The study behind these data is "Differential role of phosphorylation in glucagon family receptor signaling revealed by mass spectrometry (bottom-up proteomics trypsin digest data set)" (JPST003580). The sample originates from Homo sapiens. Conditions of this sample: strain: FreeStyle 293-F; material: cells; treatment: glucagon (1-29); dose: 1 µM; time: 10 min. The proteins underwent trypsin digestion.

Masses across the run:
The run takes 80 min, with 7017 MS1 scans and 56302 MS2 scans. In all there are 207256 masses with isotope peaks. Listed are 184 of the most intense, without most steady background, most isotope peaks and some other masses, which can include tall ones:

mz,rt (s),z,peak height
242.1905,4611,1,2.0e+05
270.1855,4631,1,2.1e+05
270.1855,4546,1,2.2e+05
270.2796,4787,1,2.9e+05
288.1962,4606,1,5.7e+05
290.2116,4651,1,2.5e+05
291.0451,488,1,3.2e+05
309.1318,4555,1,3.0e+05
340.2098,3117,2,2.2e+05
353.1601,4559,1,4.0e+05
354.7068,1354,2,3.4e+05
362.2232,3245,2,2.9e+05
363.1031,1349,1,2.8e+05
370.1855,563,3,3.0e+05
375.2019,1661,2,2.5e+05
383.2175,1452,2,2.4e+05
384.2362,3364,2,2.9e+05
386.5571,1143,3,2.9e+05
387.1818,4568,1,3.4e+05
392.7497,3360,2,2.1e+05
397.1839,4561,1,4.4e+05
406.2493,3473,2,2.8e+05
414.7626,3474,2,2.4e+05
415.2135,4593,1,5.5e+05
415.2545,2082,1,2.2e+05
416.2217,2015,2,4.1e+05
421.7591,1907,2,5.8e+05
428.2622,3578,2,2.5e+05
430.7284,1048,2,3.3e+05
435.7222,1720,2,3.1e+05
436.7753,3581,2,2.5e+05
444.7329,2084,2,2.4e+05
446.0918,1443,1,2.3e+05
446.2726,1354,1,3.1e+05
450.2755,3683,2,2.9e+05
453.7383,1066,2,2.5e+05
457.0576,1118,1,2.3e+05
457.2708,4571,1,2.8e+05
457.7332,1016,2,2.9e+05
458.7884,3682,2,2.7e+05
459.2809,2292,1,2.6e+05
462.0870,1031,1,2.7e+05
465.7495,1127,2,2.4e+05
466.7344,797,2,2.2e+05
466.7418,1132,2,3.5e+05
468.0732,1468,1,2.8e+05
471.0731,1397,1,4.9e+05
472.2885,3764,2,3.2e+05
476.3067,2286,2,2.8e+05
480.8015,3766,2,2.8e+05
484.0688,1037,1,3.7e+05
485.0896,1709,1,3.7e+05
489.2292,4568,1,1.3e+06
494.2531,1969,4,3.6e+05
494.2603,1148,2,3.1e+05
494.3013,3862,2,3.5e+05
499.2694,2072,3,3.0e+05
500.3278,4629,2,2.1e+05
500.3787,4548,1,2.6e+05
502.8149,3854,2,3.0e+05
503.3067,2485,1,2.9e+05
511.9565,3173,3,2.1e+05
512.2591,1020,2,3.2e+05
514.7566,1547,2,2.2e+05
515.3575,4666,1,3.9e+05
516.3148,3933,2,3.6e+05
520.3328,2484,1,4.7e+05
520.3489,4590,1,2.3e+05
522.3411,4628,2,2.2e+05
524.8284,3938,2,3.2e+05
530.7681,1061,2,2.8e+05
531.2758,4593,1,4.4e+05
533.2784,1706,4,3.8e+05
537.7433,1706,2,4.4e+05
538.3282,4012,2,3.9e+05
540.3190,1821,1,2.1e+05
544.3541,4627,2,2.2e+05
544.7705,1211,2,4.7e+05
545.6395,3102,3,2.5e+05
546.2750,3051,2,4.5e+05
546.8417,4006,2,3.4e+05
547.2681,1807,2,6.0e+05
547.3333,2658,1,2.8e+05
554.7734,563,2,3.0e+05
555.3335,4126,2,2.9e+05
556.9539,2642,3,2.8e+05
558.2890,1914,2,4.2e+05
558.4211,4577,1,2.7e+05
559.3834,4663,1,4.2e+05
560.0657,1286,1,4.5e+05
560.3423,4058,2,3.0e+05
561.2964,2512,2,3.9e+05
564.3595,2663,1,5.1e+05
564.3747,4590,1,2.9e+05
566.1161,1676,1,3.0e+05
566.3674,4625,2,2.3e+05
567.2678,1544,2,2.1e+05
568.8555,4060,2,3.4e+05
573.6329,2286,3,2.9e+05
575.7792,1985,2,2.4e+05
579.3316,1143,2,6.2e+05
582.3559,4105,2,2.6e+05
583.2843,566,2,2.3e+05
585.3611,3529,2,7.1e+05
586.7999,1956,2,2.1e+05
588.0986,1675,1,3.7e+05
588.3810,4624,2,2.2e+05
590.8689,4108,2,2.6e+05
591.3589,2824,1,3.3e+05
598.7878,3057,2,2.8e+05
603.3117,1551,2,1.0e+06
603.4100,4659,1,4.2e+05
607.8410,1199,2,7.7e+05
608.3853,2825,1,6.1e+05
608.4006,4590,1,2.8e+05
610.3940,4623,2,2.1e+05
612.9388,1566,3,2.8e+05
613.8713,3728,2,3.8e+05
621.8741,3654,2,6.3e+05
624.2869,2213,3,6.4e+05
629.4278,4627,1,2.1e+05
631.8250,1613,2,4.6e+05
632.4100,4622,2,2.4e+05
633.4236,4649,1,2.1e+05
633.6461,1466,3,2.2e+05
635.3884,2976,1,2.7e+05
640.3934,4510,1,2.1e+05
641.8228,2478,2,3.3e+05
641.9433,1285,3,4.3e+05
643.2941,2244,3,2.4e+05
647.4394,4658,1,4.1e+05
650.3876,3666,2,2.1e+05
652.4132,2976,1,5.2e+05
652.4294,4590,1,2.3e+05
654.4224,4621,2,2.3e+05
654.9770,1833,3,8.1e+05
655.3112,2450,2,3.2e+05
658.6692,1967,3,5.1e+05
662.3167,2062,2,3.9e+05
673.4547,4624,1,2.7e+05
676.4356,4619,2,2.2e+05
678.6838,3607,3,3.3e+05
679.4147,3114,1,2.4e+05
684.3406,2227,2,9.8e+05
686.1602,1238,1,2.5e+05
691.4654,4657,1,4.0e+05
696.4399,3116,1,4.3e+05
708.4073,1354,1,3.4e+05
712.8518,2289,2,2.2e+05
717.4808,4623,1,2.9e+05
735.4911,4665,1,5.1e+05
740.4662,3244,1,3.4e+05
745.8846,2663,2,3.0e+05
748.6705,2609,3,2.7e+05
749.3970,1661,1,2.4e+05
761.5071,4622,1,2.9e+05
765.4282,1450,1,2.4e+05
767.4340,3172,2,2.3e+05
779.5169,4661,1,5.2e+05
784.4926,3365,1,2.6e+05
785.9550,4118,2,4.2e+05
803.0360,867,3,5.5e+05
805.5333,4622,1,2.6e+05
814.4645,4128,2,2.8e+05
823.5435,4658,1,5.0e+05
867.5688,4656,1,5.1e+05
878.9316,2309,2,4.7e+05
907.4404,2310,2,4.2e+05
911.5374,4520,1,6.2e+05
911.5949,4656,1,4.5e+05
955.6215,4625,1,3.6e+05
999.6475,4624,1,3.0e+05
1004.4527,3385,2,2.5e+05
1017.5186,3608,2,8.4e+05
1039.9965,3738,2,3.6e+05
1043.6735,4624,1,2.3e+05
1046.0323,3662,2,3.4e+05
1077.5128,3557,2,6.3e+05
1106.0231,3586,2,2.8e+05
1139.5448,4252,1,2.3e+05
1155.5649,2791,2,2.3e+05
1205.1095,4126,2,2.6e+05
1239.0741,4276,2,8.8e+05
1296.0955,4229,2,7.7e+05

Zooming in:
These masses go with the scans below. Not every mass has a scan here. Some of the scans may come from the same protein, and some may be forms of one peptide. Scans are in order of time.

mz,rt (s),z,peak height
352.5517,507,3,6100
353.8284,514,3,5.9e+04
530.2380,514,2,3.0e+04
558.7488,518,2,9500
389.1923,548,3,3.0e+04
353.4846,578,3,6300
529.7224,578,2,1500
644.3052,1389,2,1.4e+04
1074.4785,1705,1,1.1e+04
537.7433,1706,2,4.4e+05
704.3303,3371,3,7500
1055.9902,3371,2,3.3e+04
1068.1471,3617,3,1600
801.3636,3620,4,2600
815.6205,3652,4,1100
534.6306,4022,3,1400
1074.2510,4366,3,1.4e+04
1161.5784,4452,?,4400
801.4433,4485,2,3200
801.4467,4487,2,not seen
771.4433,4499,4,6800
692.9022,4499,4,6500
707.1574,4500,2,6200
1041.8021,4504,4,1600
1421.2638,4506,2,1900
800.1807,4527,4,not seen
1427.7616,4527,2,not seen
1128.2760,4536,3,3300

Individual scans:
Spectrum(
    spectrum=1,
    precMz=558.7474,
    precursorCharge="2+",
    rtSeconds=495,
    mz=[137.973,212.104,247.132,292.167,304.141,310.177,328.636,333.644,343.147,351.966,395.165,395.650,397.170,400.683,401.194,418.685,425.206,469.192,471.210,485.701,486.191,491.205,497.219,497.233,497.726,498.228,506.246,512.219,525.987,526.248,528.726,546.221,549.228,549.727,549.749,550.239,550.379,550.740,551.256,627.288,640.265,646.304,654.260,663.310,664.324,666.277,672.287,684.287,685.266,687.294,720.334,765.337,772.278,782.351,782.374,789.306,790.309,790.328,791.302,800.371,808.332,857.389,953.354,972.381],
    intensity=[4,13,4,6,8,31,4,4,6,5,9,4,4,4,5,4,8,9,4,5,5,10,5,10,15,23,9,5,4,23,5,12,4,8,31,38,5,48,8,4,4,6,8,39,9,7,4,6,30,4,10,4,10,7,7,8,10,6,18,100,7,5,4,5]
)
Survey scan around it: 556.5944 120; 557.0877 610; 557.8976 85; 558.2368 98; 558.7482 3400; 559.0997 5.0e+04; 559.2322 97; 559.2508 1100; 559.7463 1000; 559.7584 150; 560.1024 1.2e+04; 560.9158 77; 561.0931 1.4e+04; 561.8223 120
Potential peptides:
* [+57.0215]-QMHHTDYK (40%)
* QMHH[+57.0215]TDYK (15%)
* QM[+57.0215]HHTDYK (10%)
* QMH[+57.0215]HTDYK (10%)
From: Glucagon receptor (GCGR, P47871), if the peptide is right
Assigned peaks (best match):
y2-H2O 292.167
y2 310.177
b6-H2O²⁺ 395.165
b6-NH3²⁺ 395.650
y6²⁺ 400.683
y3 425.206
b7²⁺ 485.701
y4 526.248
parent-H2O²⁺ 549.749
parent-NH3²⁺ 550.239
parent-NH3²⁺ 13C 550.740
y5 663.310
y6-H2O 782.351
b6-H2O 789.306
b6-NH3 790.309
y6 800.371
b7-NH3 953.354

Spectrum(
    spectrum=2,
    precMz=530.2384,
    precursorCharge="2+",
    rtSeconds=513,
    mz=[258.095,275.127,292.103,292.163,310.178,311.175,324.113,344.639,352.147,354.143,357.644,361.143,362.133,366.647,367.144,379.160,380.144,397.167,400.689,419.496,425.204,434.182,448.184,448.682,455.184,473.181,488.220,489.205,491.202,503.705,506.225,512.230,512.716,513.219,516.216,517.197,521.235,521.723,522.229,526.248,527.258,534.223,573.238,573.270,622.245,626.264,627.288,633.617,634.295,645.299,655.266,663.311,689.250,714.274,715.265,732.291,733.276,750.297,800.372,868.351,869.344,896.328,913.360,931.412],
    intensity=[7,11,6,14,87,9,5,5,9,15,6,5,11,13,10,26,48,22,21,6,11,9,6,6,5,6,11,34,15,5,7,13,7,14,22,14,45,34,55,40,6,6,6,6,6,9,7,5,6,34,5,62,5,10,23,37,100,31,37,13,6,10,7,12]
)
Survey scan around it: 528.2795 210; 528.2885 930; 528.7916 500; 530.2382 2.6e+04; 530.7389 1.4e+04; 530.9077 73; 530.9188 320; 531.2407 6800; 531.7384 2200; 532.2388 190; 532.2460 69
Potential peptides:
* QMHHTDYK (99%)
From: Glucagon receptor (GCGR, P47871)
Assigned peaks:
int HH 275.127
y2 310.178
int HTD 354.143
b6-H2O²⁺ 366.647
b6-NH3²⁺ 367.144
b3-H2O 379.160
b3-NH3 380.144
b3 397.167
y6²⁺ 400.689
y3 425.204
b7-H2O²⁺ 448.184
b7-H2O²⁺ 13C 448.682
int HHTD 491.202
b4-H2O 516.216
b4-NH3 517.197
parent-H2O²⁺ 521.235
parent-NH3²⁺ 521.723
y4 526.248
b4 534.223
y5-H2O 645.299
y5 663.311
b6-H2O 732.291
b6-NH3 733.276
b6 750.297
y6 800.372
b7-NH3 896.328
b7 913.360
y7 931.412

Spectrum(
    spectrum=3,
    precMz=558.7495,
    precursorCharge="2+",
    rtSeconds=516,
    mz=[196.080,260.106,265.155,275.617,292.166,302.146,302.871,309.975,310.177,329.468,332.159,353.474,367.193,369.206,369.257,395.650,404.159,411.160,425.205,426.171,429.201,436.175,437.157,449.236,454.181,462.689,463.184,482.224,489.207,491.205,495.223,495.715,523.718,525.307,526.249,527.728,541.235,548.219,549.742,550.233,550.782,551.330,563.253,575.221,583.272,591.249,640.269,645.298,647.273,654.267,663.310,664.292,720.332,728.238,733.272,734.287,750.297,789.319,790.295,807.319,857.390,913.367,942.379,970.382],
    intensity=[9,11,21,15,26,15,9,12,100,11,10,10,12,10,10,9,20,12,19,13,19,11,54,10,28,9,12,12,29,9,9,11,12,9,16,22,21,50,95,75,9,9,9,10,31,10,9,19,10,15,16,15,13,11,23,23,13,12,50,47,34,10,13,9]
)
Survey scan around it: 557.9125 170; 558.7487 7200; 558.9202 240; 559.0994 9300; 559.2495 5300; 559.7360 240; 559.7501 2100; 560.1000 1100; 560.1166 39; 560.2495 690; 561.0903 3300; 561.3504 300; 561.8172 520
Against scan 2, the neutral mass is about 57.02 Da heavier. The peaks in common include scan 2's y2, y3, y4 and y5. Moved by the same mass: that scan's b3 to 454.181, b4 to 591.249, b6 to 807.319, b7 to 970.382, y6 to 857.390.
Potential peptides:
* QMH[+57.0215]HTDYK (75%)
From: Glucagon receptor (GCGR, P47871), if the peptide is right
Assigned peaks:
b2 260.106
y2-H2O 292.166
y2 310.177
y5²⁺ 332.159
b6-NH3²⁺ 395.650
b6²⁺ 404.159
y3 425.205
y6²⁺ 429.201
b3-H2O 436.175
b3-NH3 437.157
b3 454.181
int MH[+57.0215]H 463.184
y4 526.249
int H[+57.0215]HTD 548.219
parent-H2O²⁺ 549.742
parent-NH3²⁺ 550.233
a4 563.253
b4 591.249
y5-H2O 645.298
y5 663.310
b6-H2O 789.319
b6-NH3 790.295
b6 807.319
y6 857.390
b7 970.382

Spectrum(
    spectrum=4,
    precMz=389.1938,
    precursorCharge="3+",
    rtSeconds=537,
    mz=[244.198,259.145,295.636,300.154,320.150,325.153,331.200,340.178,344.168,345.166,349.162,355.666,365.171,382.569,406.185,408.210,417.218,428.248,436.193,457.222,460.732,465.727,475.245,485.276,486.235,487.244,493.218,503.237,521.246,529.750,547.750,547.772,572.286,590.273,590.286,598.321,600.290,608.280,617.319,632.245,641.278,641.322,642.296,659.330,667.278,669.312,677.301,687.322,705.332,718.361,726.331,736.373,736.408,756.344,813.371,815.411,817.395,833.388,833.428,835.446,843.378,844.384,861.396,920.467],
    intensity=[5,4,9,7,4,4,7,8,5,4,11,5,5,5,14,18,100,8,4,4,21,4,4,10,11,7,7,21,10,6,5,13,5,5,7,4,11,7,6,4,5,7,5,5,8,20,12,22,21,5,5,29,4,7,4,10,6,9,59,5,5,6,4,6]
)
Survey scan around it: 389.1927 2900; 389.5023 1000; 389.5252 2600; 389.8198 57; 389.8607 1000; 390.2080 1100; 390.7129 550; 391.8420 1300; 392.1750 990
Potential peptides:
* ASSSPGH[+57.0215]GPPSK (90%)
From: Glucagon receptor (GCGR, P47871)
Assigned peaks:
y3 331.200
y6²⁺ 340.178
int PGH[+57.0215] 349.162
int PGH[+57.0215]G 406.185
y8-H2O²⁺ 408.210
y8²⁺ 417.218
y4 428.248
int SPGH[+57.0215] 436.193
y9²⁺ 460.732
y5 485.276
int PGH[+57.0215]GP 503.237
y11²⁺ 547.772
int PGH[+57.0215]GPP 600.290
y7-H2O 718.361
y7 736.373
y8-H2O 815.411
y8 833.428
y9 920.467

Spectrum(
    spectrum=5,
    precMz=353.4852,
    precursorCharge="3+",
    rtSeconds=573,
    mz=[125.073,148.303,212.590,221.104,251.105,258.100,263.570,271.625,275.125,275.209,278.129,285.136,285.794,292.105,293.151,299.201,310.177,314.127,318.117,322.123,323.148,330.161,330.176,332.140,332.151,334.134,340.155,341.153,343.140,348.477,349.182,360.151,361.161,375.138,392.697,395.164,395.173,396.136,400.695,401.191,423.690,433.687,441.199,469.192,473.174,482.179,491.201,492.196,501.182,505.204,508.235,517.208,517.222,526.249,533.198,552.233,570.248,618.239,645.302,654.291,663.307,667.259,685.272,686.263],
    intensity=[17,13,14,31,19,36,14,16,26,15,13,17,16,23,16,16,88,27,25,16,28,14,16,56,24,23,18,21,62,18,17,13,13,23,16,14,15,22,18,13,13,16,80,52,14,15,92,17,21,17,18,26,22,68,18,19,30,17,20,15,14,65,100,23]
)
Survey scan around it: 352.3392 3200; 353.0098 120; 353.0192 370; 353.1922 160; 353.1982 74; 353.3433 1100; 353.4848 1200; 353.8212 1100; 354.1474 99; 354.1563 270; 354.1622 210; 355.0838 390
Relative to scan 2, the neutral mass is about 1.03 Da lighter. Recurring here: that scan's y2, y4, y5 and y6²⁺. Moved by the same mass: scan 2's b3 to 396.136, b4 to 533.198.
Potential peptides:
* [-17.0265]-QM[+15.9949]HHTDYK (95%)
From: Glucagon receptor (GCGR, P47871)
Assigned peaks:
b4-H2O²⁺ 258.100
y2-NH3 293.151
y2 310.177
y5-H2O²⁺ 323.148
parent-CH4SO³⁺ 332.151
b6²⁺ 375.138
b3 396.136
y6²⁺ 400.695
b4-CH4SO 469.192
int HHTD 491.201
y4-H2O 508.235
int HTDY 517.208
y4 526.249
b4 533.198
y5-H2O 645.302
y5 663.307
b6-CH4SO 685.272

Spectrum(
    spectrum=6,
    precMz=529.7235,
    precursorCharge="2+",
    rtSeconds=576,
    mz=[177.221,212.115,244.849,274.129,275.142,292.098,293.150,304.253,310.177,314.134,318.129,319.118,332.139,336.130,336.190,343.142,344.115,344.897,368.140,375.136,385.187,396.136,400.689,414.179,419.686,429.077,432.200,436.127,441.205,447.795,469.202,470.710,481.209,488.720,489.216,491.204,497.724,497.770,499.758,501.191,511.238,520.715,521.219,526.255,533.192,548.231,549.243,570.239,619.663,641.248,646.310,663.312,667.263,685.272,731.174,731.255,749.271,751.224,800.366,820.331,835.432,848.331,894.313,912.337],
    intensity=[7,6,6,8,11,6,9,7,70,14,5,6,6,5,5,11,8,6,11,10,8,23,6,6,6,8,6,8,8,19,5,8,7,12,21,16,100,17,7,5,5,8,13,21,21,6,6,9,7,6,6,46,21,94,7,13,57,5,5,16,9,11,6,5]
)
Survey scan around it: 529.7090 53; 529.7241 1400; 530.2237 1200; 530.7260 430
Same neutral mass as scan 5, at another charge and at about the same time. Shared peaks include scan 5's b3, b4, b6²⁺, y2, y4, y5 and y6²⁺.
Potential peptides:
* [-17.0265]-QM[+15.9949]HHTDYK (99%)
From: Glucagon receptor (GCGR, P47871)
Assigned peaks:
y2-NH3 293.150
y2 310.177
b3-CH4SO 332.139
a3 368.140
b6²⁺ 375.136
b3 396.136
y6²⁺ 400.689
int HHTD 491.204
parent-CH4SO²⁺ 497.724
parent-H2O²⁺ 520.715
y4 526.255
b4 533.192
b5-CH4SO 570.239
y5 663.312
b6-CH4SO 685.272
b6-H2O 731.255
b6 749.271
y6 800.366
b7-CH4SO 848.331
b7-H2O 894.313
b7 912.337

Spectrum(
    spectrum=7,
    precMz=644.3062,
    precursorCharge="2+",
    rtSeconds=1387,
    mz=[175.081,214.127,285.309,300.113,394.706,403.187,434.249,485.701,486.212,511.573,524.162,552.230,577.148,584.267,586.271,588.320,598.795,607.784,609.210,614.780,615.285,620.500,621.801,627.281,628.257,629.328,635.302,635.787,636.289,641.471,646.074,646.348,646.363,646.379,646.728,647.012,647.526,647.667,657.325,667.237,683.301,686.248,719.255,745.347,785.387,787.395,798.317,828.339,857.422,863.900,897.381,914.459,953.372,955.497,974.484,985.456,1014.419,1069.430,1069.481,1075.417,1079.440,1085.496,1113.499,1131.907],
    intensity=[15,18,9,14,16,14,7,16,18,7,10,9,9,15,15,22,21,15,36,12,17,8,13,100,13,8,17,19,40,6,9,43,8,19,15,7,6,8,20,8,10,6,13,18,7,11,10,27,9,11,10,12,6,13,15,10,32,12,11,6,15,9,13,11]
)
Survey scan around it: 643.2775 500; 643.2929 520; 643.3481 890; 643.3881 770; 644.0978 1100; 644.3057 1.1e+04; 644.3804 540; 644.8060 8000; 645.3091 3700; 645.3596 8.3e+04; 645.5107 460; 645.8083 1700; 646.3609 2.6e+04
Potential peptides:
* [+57.0215]-RC[+57.0215]GPDGQWVR (65%)
From: Glucagon receptor (GCGR, P47871), if the peptide is right
Assigned peaks:
b1 214.127
a3 403.187
y4 588.320
parent-H2O²⁺ 635.302
parent-NH3²⁺ 635.787
b7 828.339
y7 857.422
y8 914.459
b8 1014.419
a9 1085.496
b9 1113.499

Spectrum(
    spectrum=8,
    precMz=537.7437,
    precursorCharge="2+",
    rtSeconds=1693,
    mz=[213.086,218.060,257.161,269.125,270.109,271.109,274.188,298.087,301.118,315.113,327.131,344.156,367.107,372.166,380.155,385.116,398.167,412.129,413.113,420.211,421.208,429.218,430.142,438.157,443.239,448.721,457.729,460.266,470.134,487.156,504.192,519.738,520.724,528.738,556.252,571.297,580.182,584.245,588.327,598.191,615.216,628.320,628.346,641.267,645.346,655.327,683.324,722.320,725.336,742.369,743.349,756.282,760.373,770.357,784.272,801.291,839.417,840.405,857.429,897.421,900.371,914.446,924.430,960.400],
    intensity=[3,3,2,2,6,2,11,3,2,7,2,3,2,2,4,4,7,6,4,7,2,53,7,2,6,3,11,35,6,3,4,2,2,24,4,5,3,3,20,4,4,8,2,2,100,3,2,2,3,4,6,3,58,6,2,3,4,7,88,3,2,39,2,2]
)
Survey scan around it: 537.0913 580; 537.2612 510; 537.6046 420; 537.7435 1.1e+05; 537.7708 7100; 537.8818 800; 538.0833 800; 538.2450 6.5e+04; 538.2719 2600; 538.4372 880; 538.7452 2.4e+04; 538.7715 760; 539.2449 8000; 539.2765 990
Potential peptides:
* C[+57.0215]GPDGQWVR (99%)
From: Glucagon receptor (GCGR, P47871)
Assigned peaks:
int PD 213.086
b2 218.060
y2-NH3 257.161
int GPD 270.109
y2 274.188
b3 315.113
int GPDG 327.131
int GQW 372.166
int PDGQ 398.167
b4-H2O 412.129
y7-H2O²⁺ 420.211
y7²⁺ 429.218
b4 430.142
y3-NH3 443.239
y8-H2O²⁺ 448.721
y8²⁺ 457.729
y3 460.266
b5 487.156
parent-H2O²⁺ 528.738
y4-NH3 571.297
int PDGQW 584.245
y4 588.327
b6-NH3 598.191
b6 615.216
y5-NH3 628.320
y5 645.346
y6-H2O 742.369
y6-NH3 743.349
y6 760.373
b7-NH3 784.272
b7 801.291
y7-H2O 839.417
y7-NH3 840.405
y7 857.429
y8-NH3 897.421
b8 900.371
y8 914.446

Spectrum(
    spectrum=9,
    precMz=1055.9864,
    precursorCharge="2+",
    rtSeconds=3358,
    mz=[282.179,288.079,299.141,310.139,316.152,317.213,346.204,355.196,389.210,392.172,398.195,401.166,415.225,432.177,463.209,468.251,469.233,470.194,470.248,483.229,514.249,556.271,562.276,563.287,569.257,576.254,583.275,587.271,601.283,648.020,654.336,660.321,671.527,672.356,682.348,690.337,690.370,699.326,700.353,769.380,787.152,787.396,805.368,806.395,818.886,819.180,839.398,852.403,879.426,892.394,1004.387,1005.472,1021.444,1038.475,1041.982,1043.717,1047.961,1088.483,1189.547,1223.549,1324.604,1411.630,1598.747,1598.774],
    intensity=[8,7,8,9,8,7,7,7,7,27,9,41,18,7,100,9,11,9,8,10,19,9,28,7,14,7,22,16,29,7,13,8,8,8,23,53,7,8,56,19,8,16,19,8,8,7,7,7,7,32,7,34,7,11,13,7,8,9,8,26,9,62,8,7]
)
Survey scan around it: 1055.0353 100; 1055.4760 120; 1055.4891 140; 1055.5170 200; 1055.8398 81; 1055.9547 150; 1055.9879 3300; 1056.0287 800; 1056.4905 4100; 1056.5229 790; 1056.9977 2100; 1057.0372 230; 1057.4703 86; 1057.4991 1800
Potential peptides:
* IGDDLSVSTW[+31.9898]LSDGAVAGC[+57.0215]R (90%)
From: Glucagon receptor (GCGR, P47871)
Assigned peaks:
int DLS 316.152
y3 392.172
b4 401.166
y4 463.209
b5 514.249
y5 562.276
b6-H2O 583.275
b6 601.283
a7 672.356
b7-H2O 682.348
y7 690.337
b7 700.353
b8-H2O 769.380
y8 805.368
y9 892.394
y10 1005.472
b10-H2O 1088.483
y11 1223.549
y12 1324.604
y13 1411.630

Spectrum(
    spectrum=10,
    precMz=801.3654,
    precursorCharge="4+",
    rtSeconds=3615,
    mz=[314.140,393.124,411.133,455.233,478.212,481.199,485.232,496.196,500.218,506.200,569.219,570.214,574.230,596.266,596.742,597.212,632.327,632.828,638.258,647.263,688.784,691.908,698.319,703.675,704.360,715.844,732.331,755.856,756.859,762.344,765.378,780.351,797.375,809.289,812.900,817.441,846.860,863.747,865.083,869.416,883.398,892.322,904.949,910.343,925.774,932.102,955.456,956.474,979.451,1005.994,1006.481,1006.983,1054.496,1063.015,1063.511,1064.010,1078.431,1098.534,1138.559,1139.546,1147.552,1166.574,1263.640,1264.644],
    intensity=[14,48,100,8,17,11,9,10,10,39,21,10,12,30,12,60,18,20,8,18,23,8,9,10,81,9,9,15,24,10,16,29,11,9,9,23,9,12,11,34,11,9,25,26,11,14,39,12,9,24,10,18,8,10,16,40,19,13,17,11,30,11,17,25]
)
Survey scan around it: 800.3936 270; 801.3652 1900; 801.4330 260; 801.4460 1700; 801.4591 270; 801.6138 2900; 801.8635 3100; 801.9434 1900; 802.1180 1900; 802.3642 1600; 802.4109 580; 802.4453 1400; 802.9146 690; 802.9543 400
Potential peptides:
* YSC[+57.0215]WPDTPANTTANISC[+57.0215]PWYLPWHHK (99%)
From: Glucagon receptor (GCGR, P47871)
Assigned peaks:
b3-H2O 393.124
b3 411.133
int PANTT 485.232
a4 569.219
int PDTPAN 596.266
b4 597.212
y9²⁺ 632.327
y9²⁺ 13C 632.828
y5 704.360
y11²⁺ 755.856
b6 809.289
y6 817.441
y13²⁺ 869.416
b7-H2O 892.322
y14²⁺ 904.949
b7 910.343
y15²⁺ 955.456
y16²⁺ 1005.994
y17-NH3²⁺ 1054.496
y17²⁺ 1063.015
y17²⁺ 13C 1063.511
y17²⁺ 13C2 1064.010
b9 1078.431
y18²⁺ 1098.534
y19-NH3²⁺ 1138.559
y8 1166.574
y9 1263.640
y9 13C 1264.644

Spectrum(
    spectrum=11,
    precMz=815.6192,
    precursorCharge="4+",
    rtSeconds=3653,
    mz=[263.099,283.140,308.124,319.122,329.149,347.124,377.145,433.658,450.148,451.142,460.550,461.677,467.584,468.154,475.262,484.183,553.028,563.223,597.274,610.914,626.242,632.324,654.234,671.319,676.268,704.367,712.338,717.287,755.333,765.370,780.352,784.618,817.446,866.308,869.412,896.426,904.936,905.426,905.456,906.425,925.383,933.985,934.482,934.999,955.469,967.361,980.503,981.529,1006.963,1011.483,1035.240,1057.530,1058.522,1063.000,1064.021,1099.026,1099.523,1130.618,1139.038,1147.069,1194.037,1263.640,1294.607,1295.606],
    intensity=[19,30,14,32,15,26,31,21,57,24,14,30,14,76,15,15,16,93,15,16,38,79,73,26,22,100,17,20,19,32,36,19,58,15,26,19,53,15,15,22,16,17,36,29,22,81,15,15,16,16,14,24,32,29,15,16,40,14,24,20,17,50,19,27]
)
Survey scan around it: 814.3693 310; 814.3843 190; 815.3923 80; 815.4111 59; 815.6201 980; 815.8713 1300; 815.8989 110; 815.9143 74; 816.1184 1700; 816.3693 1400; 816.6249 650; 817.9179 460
Compared with scan 10, the neutral mass is about 57.02 Da heavier. Recurring here: scan 10's y5, y6, y9, y9²⁺, y13²⁺, y14²⁺, y15²⁺ and y17²⁺. Shifted by that mass: that scan's b3 to 468.154, b4 to 654.234, b6 to 866.308, b7 to 967.361.
Potential peptides:
* [+57.0215]-YSC[+57.0215]WPDTPANTTANISC[+57.0215]PWYLPWHHK (75%)
From: Glucagon receptor (GCGR, P47871), if the peptide is right
Assigned peaks:
int PAN 283.140
b2 308.124
b3-H2O 450.148
b3 468.154
a4 626.242
y9²⁺ 632.324
b4 654.234
y5 704.367
y10²⁺ 712.338
y6 817.446
b6 866.308
y13²⁺ 869.412
y14-NH3²⁺ 896.426
y14²⁺ 904.936
y15²⁺ 955.469
b7 967.361
y7 980.503
y17²⁺ 1063.000
y9 1263.640
y22-H2O²⁺ 1294.607

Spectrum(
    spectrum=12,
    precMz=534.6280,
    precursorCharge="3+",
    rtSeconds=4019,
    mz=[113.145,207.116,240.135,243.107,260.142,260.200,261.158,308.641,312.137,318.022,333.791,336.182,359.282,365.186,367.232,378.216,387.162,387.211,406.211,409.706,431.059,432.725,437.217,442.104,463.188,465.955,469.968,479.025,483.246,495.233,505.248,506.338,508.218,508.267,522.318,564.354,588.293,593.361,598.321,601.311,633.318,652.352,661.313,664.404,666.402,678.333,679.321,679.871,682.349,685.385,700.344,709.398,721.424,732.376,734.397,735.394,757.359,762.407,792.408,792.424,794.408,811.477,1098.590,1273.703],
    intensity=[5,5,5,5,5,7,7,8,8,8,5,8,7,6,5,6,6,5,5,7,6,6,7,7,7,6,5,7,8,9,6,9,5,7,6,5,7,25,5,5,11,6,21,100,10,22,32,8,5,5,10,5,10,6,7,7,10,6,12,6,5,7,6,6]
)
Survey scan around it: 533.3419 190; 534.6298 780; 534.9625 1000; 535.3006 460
Potential peptides:
* [+57.0215]-NAIHANLFASFVLK (70%)
From: Glucagon receptor (GCGR, P47871), if the peptide is right
Assigned peaks:
b2 243.107
y2 260.200
b7-H2O²⁺ 387.211
y4 506.338
y5 593.361
b6-NH3 661.313
y6 664.404
b6 678.333
y7 811.477

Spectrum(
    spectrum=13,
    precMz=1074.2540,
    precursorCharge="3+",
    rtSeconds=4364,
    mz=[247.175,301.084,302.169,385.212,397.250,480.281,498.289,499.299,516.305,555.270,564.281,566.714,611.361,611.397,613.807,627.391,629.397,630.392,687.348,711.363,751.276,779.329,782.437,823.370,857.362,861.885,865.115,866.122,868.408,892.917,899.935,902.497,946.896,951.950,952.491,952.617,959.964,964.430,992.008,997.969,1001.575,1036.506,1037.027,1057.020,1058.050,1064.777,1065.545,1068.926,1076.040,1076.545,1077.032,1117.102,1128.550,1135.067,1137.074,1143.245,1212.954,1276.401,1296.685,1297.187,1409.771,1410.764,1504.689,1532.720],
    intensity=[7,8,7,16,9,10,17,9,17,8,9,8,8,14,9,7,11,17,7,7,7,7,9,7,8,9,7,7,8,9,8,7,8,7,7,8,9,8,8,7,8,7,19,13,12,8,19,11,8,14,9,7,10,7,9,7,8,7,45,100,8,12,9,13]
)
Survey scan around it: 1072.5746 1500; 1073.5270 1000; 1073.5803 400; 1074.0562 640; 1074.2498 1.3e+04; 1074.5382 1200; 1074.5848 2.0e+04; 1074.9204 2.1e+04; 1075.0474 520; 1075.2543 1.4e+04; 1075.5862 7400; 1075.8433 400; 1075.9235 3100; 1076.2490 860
Potential peptides:
* STLTLIPLLGVH[+57.0215]EVVFAFVTDEHAQGTLR (30%)
* STLTLIPLLGVHE[+57.0215]VVFAFVTDEHAQGTLR (5%)
From: Glucagon receptor (GCGR, P47871), if the peptide is right
Assigned peaks (best match):
b3 302.169
b4-H2O 385.212
b5-H2O 498.289
b5 516.305
y10-H2O²⁺ 555.270
y10²⁺ 564.281
y11²⁺ 613.807
b6 629.397
y12²⁺ 687.348
y7 782.437
b9 952.617
y18²⁺ 1057.020
y20²⁺ 1135.067
y23²⁺ 1296.685
y23²⁺ 13C 1297.187
y25²⁺ 1409.771

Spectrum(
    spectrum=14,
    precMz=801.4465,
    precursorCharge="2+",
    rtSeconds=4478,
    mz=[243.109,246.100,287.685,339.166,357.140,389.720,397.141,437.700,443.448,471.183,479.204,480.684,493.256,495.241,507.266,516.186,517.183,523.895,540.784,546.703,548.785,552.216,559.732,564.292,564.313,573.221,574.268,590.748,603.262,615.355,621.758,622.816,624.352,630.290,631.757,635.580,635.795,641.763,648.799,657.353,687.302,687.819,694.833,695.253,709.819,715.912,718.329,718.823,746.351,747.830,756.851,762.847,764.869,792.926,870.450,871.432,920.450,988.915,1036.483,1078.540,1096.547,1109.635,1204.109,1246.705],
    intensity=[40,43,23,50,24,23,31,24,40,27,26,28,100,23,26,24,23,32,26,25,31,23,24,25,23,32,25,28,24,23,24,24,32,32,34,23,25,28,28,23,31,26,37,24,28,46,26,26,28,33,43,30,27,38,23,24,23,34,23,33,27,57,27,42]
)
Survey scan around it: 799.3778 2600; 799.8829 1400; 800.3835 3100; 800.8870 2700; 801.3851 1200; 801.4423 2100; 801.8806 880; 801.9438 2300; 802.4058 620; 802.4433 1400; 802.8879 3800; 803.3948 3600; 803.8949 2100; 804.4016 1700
Potential peptides:
* [+57.0215]-NAIHANLFASFVLK (40%)
From: Glucagon receptor (GCGR, P47871), if the peptide is right
Assigned peaks:
b2 243.109
b3-NH3 339.166
b4 493.256
b10²⁺ 548.785
b5 564.292
y13²⁺ 715.912
parent-NH3²⁺ 792.926
b10-H2O 1078.540
b10 1096.547
y10 1109.635
y11 1246.705

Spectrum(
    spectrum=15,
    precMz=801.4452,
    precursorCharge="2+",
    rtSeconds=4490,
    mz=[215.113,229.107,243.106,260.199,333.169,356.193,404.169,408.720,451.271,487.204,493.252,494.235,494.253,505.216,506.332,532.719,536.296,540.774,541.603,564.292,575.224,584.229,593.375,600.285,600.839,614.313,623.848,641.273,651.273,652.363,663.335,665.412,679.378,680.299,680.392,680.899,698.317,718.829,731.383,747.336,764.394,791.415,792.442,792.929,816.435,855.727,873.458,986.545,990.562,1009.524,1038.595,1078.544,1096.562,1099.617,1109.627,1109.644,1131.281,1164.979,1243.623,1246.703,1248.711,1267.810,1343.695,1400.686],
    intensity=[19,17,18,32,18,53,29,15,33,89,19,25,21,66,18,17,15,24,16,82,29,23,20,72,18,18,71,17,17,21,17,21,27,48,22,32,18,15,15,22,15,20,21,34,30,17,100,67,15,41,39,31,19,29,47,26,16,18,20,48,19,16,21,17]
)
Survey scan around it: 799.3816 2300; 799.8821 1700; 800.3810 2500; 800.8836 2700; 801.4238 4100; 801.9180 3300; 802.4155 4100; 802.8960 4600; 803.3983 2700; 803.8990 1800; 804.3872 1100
Potential peptides:
* [+57.0215]-NAIHANLFASFVLK (65%)
From: Glucagon receptor (GCGR, P47871), if the peptide is right
Assigned peaks:
a2 215.113
b2 243.106
y2 260.199
b3 356.193
b4 493.252
y4 506.332
a5 536.296
b5 564.292
y5 593.375
y11²⁺ 623.848
b12-NH3²⁺ 663.335
y12²⁺ 680.392
y12²⁺ 13C 680.899
b7 791.415
parent-H2O²⁺ 792.442
parent-NH3²⁺ 792.929
b9 1009.524
y9 1038.595
b10-H2O 1078.544
b10 1096.562
y10 1109.627
b11 1243.623
y11 1246.703

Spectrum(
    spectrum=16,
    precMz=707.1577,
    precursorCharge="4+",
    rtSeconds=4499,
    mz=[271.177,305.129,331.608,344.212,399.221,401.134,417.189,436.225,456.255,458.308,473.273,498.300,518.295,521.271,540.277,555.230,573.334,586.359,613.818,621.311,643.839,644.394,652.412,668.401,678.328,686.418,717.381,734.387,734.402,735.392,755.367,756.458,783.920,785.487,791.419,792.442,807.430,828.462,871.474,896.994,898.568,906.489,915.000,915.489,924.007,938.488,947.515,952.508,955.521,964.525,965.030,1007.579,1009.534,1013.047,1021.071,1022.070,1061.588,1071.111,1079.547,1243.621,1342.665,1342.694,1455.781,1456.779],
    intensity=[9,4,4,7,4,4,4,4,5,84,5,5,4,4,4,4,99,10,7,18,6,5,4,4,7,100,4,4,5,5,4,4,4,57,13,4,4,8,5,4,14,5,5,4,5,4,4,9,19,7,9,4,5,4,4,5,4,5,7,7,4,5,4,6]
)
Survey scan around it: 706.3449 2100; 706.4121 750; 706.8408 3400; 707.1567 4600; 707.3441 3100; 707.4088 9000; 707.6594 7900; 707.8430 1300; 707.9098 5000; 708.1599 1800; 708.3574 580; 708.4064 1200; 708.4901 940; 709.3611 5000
Potential peptides: no confident match

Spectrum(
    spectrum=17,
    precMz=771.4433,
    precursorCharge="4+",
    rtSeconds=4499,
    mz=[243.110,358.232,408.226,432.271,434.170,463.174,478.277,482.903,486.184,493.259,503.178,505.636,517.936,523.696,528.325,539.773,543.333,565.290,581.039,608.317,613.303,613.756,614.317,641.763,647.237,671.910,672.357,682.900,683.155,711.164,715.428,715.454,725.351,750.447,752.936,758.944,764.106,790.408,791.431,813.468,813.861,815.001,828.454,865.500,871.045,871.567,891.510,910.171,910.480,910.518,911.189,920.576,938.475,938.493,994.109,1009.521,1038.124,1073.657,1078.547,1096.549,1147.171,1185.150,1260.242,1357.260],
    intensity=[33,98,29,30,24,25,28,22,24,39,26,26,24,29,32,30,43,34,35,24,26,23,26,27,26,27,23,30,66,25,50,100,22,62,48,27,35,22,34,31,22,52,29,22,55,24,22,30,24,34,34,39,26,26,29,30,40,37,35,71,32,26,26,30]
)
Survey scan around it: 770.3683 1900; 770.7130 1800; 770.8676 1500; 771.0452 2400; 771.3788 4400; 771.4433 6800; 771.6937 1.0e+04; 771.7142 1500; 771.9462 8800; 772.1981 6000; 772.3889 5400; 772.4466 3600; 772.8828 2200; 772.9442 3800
Potential peptides:
* [+57.0215]-NAIHANLFASFVLKASSVLVIDGLLRTR (25%)
* NAIH[+57.0215]ANLFASFVLKASSVLVIDGLLRTR (5%)
From: Glucagon receptor (GCGR, P47871), if the peptide is right
Assigned peaks (best match):
b2 243.110
y6²⁺ 358.232
y3 432.271
b4 493.259
y4-NH3 528.325
b10-H2O²⁺ 539.773
y15³⁺ 543.333
y16³⁺ 581.039
b11-H2O²⁺ 613.303
y6 715.454
y14²⁺ 750.447
b7 791.431
y7-NH3 813.468
y16²⁺ 871.045
y17²⁺ 920.576
b8 938.493
y18²⁺ 994.109
b9 1009.521
b10-H2O 1078.547
b10 1096.549
y23²⁺ 1260.242

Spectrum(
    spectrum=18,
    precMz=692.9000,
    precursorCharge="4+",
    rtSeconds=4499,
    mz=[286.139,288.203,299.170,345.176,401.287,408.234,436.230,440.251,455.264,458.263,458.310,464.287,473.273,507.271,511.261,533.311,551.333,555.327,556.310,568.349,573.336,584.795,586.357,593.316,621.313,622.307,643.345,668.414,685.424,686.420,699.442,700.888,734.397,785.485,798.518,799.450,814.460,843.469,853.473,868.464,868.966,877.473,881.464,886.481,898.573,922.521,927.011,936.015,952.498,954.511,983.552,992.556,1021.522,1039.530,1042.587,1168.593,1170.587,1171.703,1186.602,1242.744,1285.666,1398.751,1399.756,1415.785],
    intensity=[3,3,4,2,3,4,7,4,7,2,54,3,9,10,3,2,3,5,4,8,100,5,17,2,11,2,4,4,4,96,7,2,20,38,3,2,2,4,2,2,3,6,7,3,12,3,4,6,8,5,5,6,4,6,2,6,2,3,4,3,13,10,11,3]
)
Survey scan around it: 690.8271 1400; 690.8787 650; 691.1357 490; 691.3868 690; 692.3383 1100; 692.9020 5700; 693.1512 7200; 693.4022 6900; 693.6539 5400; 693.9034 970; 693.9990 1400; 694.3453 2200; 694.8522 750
Potential peptides:
* NAIHANLFASFVLKASSVLVIDGLLR (99%)
From: Glucagon receptor (GCGR, P47871)
Assigned peaks:
int IDG 286.139
y2 288.203
b3 299.170
int ASSV 345.176
y3 401.287
a4 408.234
b4 436.230
y4 458.310
b5 507.271
b10-H2O²⁺ 511.261
y5-H2O 555.327
y5-NH3 556.310
y5 573.336
b11-H2O²⁺ 584.795
y11²⁺ 586.357
a6 593.316
b6 621.313
b12²⁺ 643.345
y6-H2O 668.414
y6 686.420
b7 734.397
y7 785.485
b15²⁺ 799.450
a8 853.473
b17-H2O²⁺ 877.473
b8 881.464
b17²⁺ 886.481
y8 898.573
b18-H2O²⁺ 927.011
b18²⁺ 936.015
b9 952.498
b19-H2O²⁺ 983.552
b19²⁺ 992.556
b10-H2O 1021.522
b10 1039.530
b11-H2O 1168.593
y11 1171.703
b11 1186.602
y12 1242.744
b12 1285.666
b13 1398.751
b13 13C 1399.756

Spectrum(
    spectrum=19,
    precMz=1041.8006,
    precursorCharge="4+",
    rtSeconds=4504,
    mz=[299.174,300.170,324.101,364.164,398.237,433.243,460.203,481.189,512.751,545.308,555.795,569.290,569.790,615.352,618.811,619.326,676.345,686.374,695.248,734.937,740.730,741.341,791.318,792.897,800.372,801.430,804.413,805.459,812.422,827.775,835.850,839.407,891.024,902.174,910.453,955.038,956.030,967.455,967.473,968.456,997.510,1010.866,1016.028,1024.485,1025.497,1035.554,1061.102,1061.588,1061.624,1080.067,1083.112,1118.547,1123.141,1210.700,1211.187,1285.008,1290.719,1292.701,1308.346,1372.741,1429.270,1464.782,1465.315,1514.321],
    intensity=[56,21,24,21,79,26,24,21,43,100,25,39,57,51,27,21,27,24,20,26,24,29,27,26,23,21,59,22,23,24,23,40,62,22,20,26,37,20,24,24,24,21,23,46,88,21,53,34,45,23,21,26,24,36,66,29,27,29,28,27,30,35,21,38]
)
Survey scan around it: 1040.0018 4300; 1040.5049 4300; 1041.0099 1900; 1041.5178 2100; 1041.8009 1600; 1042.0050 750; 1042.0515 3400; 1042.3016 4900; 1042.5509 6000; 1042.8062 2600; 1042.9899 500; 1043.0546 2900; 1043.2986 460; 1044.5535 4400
Potential peptides:
* [+57.0215]-VAAVFMQYGIVANYC[+57.0215]WLLVEGLYLHNLLGLATLPER (40%)
From: Glucagon receptor (GCGR, P47871), if the peptide is right
Assigned peaks:
b3 299.174
b4 398.237
int YGIV 433.243
int C[+57.0215]WL 460.203
b5 545.308
y5 615.352
b6 676.345
y6 686.374
b7 804.413
y14²⁺ 805.459
y17²⁺ 955.038
b8 967.473
b9 1024.485
y19²⁺ 1061.102
y21²⁺ 1210.700
y22²⁺ 1290.719
y24²⁺ 1429.270
y25²⁺ 1464.782
y26²⁺ 1514.321

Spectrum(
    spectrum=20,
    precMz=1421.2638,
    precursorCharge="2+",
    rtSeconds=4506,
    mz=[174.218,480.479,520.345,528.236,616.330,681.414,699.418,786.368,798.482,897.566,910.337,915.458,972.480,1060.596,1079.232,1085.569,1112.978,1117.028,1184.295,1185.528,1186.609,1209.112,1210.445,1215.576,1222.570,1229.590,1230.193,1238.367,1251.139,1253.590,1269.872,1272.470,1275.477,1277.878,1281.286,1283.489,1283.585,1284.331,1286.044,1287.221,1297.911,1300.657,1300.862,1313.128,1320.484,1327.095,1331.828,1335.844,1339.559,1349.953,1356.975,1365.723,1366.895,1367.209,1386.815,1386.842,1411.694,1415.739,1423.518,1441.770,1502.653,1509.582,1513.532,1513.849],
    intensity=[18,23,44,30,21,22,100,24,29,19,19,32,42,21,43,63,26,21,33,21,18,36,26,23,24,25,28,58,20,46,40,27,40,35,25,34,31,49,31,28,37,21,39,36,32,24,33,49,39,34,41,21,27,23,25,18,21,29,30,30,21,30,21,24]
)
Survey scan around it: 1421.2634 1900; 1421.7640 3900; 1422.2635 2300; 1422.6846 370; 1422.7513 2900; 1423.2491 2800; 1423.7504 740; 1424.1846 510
Potential peptides: unassigned

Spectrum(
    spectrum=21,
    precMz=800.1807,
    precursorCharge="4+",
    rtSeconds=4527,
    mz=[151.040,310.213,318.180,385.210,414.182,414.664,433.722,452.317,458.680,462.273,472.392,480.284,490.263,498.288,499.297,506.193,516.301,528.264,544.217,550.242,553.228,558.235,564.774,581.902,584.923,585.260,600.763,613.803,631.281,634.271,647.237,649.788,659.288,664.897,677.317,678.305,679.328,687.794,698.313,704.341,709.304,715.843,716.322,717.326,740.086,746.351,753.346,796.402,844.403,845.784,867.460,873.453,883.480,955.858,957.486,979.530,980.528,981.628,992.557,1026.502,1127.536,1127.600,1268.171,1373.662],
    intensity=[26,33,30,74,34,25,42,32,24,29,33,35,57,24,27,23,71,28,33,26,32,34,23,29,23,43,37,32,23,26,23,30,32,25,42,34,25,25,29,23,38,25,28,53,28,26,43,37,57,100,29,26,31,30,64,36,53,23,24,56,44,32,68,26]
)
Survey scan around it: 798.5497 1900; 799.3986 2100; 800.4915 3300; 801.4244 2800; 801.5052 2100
Potential peptides: none found

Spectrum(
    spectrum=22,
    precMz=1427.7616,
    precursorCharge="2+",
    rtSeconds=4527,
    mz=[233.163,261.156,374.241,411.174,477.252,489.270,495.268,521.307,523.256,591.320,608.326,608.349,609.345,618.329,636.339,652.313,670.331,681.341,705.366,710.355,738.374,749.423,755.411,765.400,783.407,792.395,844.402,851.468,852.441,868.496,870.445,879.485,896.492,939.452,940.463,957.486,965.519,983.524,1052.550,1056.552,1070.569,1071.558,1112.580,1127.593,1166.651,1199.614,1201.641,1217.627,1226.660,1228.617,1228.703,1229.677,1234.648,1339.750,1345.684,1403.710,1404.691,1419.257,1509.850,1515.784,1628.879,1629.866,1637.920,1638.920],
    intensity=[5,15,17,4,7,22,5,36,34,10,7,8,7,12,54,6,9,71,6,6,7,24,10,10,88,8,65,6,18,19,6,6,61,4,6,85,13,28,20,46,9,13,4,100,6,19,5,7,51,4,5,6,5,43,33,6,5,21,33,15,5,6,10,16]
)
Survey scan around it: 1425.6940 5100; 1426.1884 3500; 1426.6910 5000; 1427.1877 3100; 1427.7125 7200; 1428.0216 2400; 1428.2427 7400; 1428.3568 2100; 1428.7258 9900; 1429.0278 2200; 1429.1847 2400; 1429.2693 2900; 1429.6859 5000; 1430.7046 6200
Potential peptides:
* LFFDLFLSSFQGLLVAVLYC[+57.0215]FLNK (99%)
From: Glucagon receptor (GCGR, P47871)
Assigned peaks:
a2 233.163
b2 261.156
y3 374.241
int DLFL 489.270
y4 521.307
b4 523.256
b5-H2O 618.329
b5 636.339
y5 681.341
a6 755.411
b6-H2O 765.400
b6 783.407
y6 844.402
a7 868.496
b7 896.492
y7-NH3 940.463
y7 957.486
b8-H2O 965.519
b8 983.524
b9-H2O 1052.550
y8 1056.552
b9 1070.569
y9 1127.593
y20²⁺ 1166.651
b10-H2O 1199.614
b10 1217.627
y10 1226.660
y11 1339.750
b11 1345.684
parent-NH3²⁺ 1419.257
y13 1509.850
b13 1515.784
b14 1628.879
y14 1637.920
y14 13C 1638.920

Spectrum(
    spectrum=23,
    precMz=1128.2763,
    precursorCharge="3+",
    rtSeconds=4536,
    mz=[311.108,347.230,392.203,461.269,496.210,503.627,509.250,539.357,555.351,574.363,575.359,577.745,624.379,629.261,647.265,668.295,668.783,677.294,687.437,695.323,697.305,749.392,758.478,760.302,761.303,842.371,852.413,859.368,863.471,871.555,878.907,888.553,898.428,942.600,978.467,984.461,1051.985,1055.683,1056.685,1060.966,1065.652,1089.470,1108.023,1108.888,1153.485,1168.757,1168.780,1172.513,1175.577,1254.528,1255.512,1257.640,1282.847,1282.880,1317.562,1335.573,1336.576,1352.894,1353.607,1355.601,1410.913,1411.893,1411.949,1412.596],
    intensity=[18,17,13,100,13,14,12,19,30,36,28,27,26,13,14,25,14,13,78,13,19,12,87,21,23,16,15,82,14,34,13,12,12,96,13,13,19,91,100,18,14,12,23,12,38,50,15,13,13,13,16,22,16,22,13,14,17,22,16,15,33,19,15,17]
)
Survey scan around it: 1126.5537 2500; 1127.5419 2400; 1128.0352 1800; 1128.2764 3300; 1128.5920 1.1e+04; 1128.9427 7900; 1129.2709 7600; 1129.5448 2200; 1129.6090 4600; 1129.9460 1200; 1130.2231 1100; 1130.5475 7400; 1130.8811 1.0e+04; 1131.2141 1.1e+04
Potential peptides:
* M[+15.9949]YSSFQVMYTVGYSLSLGALLLALAILGGLSK (99%)
From: Glucagon receptor (GCGR, P47871)
Assigned peaks:
b2 311.108
y3 347.230
y5 461.269
y6 574.363
y7 687.437
y8 758.478
b6 760.302
b7 859.368
y9 871.555
y10 942.600
y11 1055.683
y11 13C 1056.685
b9-CH4SO 1089.470
b9 1153.485
y12 1168.757
b10 1254.528
b11-H2O 1335.573
b11-NH3 1336.576
y14 1352.894
b11 1353.607

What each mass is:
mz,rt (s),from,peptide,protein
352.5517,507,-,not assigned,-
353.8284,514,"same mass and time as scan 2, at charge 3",QMHHTDYK,GCGR
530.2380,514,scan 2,QMHHTDYK,GCGR
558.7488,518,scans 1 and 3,QMH[+57.0215]HTDYK (uncertain),"GCGR, if the peptide is right"
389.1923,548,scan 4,ASSSPGH[+57.0215]GPPSK,GCGR
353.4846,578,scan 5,[-17.0265]-QM[+15.9949]HHTDYK,GCGR
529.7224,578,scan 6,[-17.0265]-QM[+15.9949]HHTDYK,GCGR
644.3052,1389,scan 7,[+57.0215]-RC[+57.0215]GPDGQWVR (uncertain),"GCGR, if the peptide is right"
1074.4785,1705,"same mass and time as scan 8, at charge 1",C[+57.0215]GPDGQWVR,GCGR
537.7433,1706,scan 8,C[+57.0215]GPDGQWVR,GCGR
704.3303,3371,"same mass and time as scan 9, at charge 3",IGDDLSVSTW[+31.9898]LSDGAVAGC[+57.0215]R,GCGR
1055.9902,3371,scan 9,IGDDLSVSTW[+31.9898]LSDGAVAGC[+57.0215]R,GCGR
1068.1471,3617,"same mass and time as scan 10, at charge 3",YSC[+57.0215]WPDTPANTTANISC[+57.0215]PWYLPWHHK,GCGR
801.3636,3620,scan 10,YSC[+57.0215]WPDTPANTTANISC[+57.0215]PWYLPWHHK,GCGR
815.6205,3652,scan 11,[+57.0215]-YSC[+57.0215]WPDTPANTTANISC[+57.0215]PWYLPWHHK (uncertain),"GCGR, if the peptide is right"
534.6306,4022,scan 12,[+57.0215]-NAIHANLFASFVLK (uncertain),"GCGR, if the peptide is right"
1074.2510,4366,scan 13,STLTLIPLLGVH[+57.0215]EVVFAFVTDEHAQGTLR (only a guess),"GCGR, if the peptide is right"
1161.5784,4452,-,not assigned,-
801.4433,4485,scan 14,[+57.0215]-NAIHANLFASFVLK (only a guess),"GCGR, if the peptide is right"
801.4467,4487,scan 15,[+57.0215]-NAIHANLFASFVLK (uncertain),"GCGR, if the peptide is right"
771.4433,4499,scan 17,[+57.0215]-NAIHANLFASFVLKASSVLVIDGLLRTR (only a guess),"GCGR, if the peptide is right"
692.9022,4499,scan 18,NAIHANLFASFVLKASSVLVIDGLLR,GCGR
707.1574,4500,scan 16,not assigned,-
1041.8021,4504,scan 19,[+57.0215]-VAAVFMQYGIVANYC[+57.0215]WLLVEGLYLHNLLGLATLPER (only a guess),"GCGR, if the peptide is right"
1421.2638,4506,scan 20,not assigned,-
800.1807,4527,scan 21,not assigned,-
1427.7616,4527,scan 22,LFFDLFLSSFQGLLVAVLYC[+57.0215]FLNK,GCGR
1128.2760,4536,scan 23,M[+15.9949]YSSFQVMYTVGYSLSLGALLLALAILGGLSK,GCGR

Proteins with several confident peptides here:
- Scans 2, 4, 5, 6, 8, 9, 10, 18, 22 and 23: 8 peptides of Glucagon receptor (GCGR, P47871). These scans cover residues 65-90, 100-108, 137-168, 174-199, 206-225, 337-344, 382-405 and 435-446 of its 477 residues. Scans 1, 3, 7, 11, 12, 13, 14, 15, 17 and 19 may belong here too.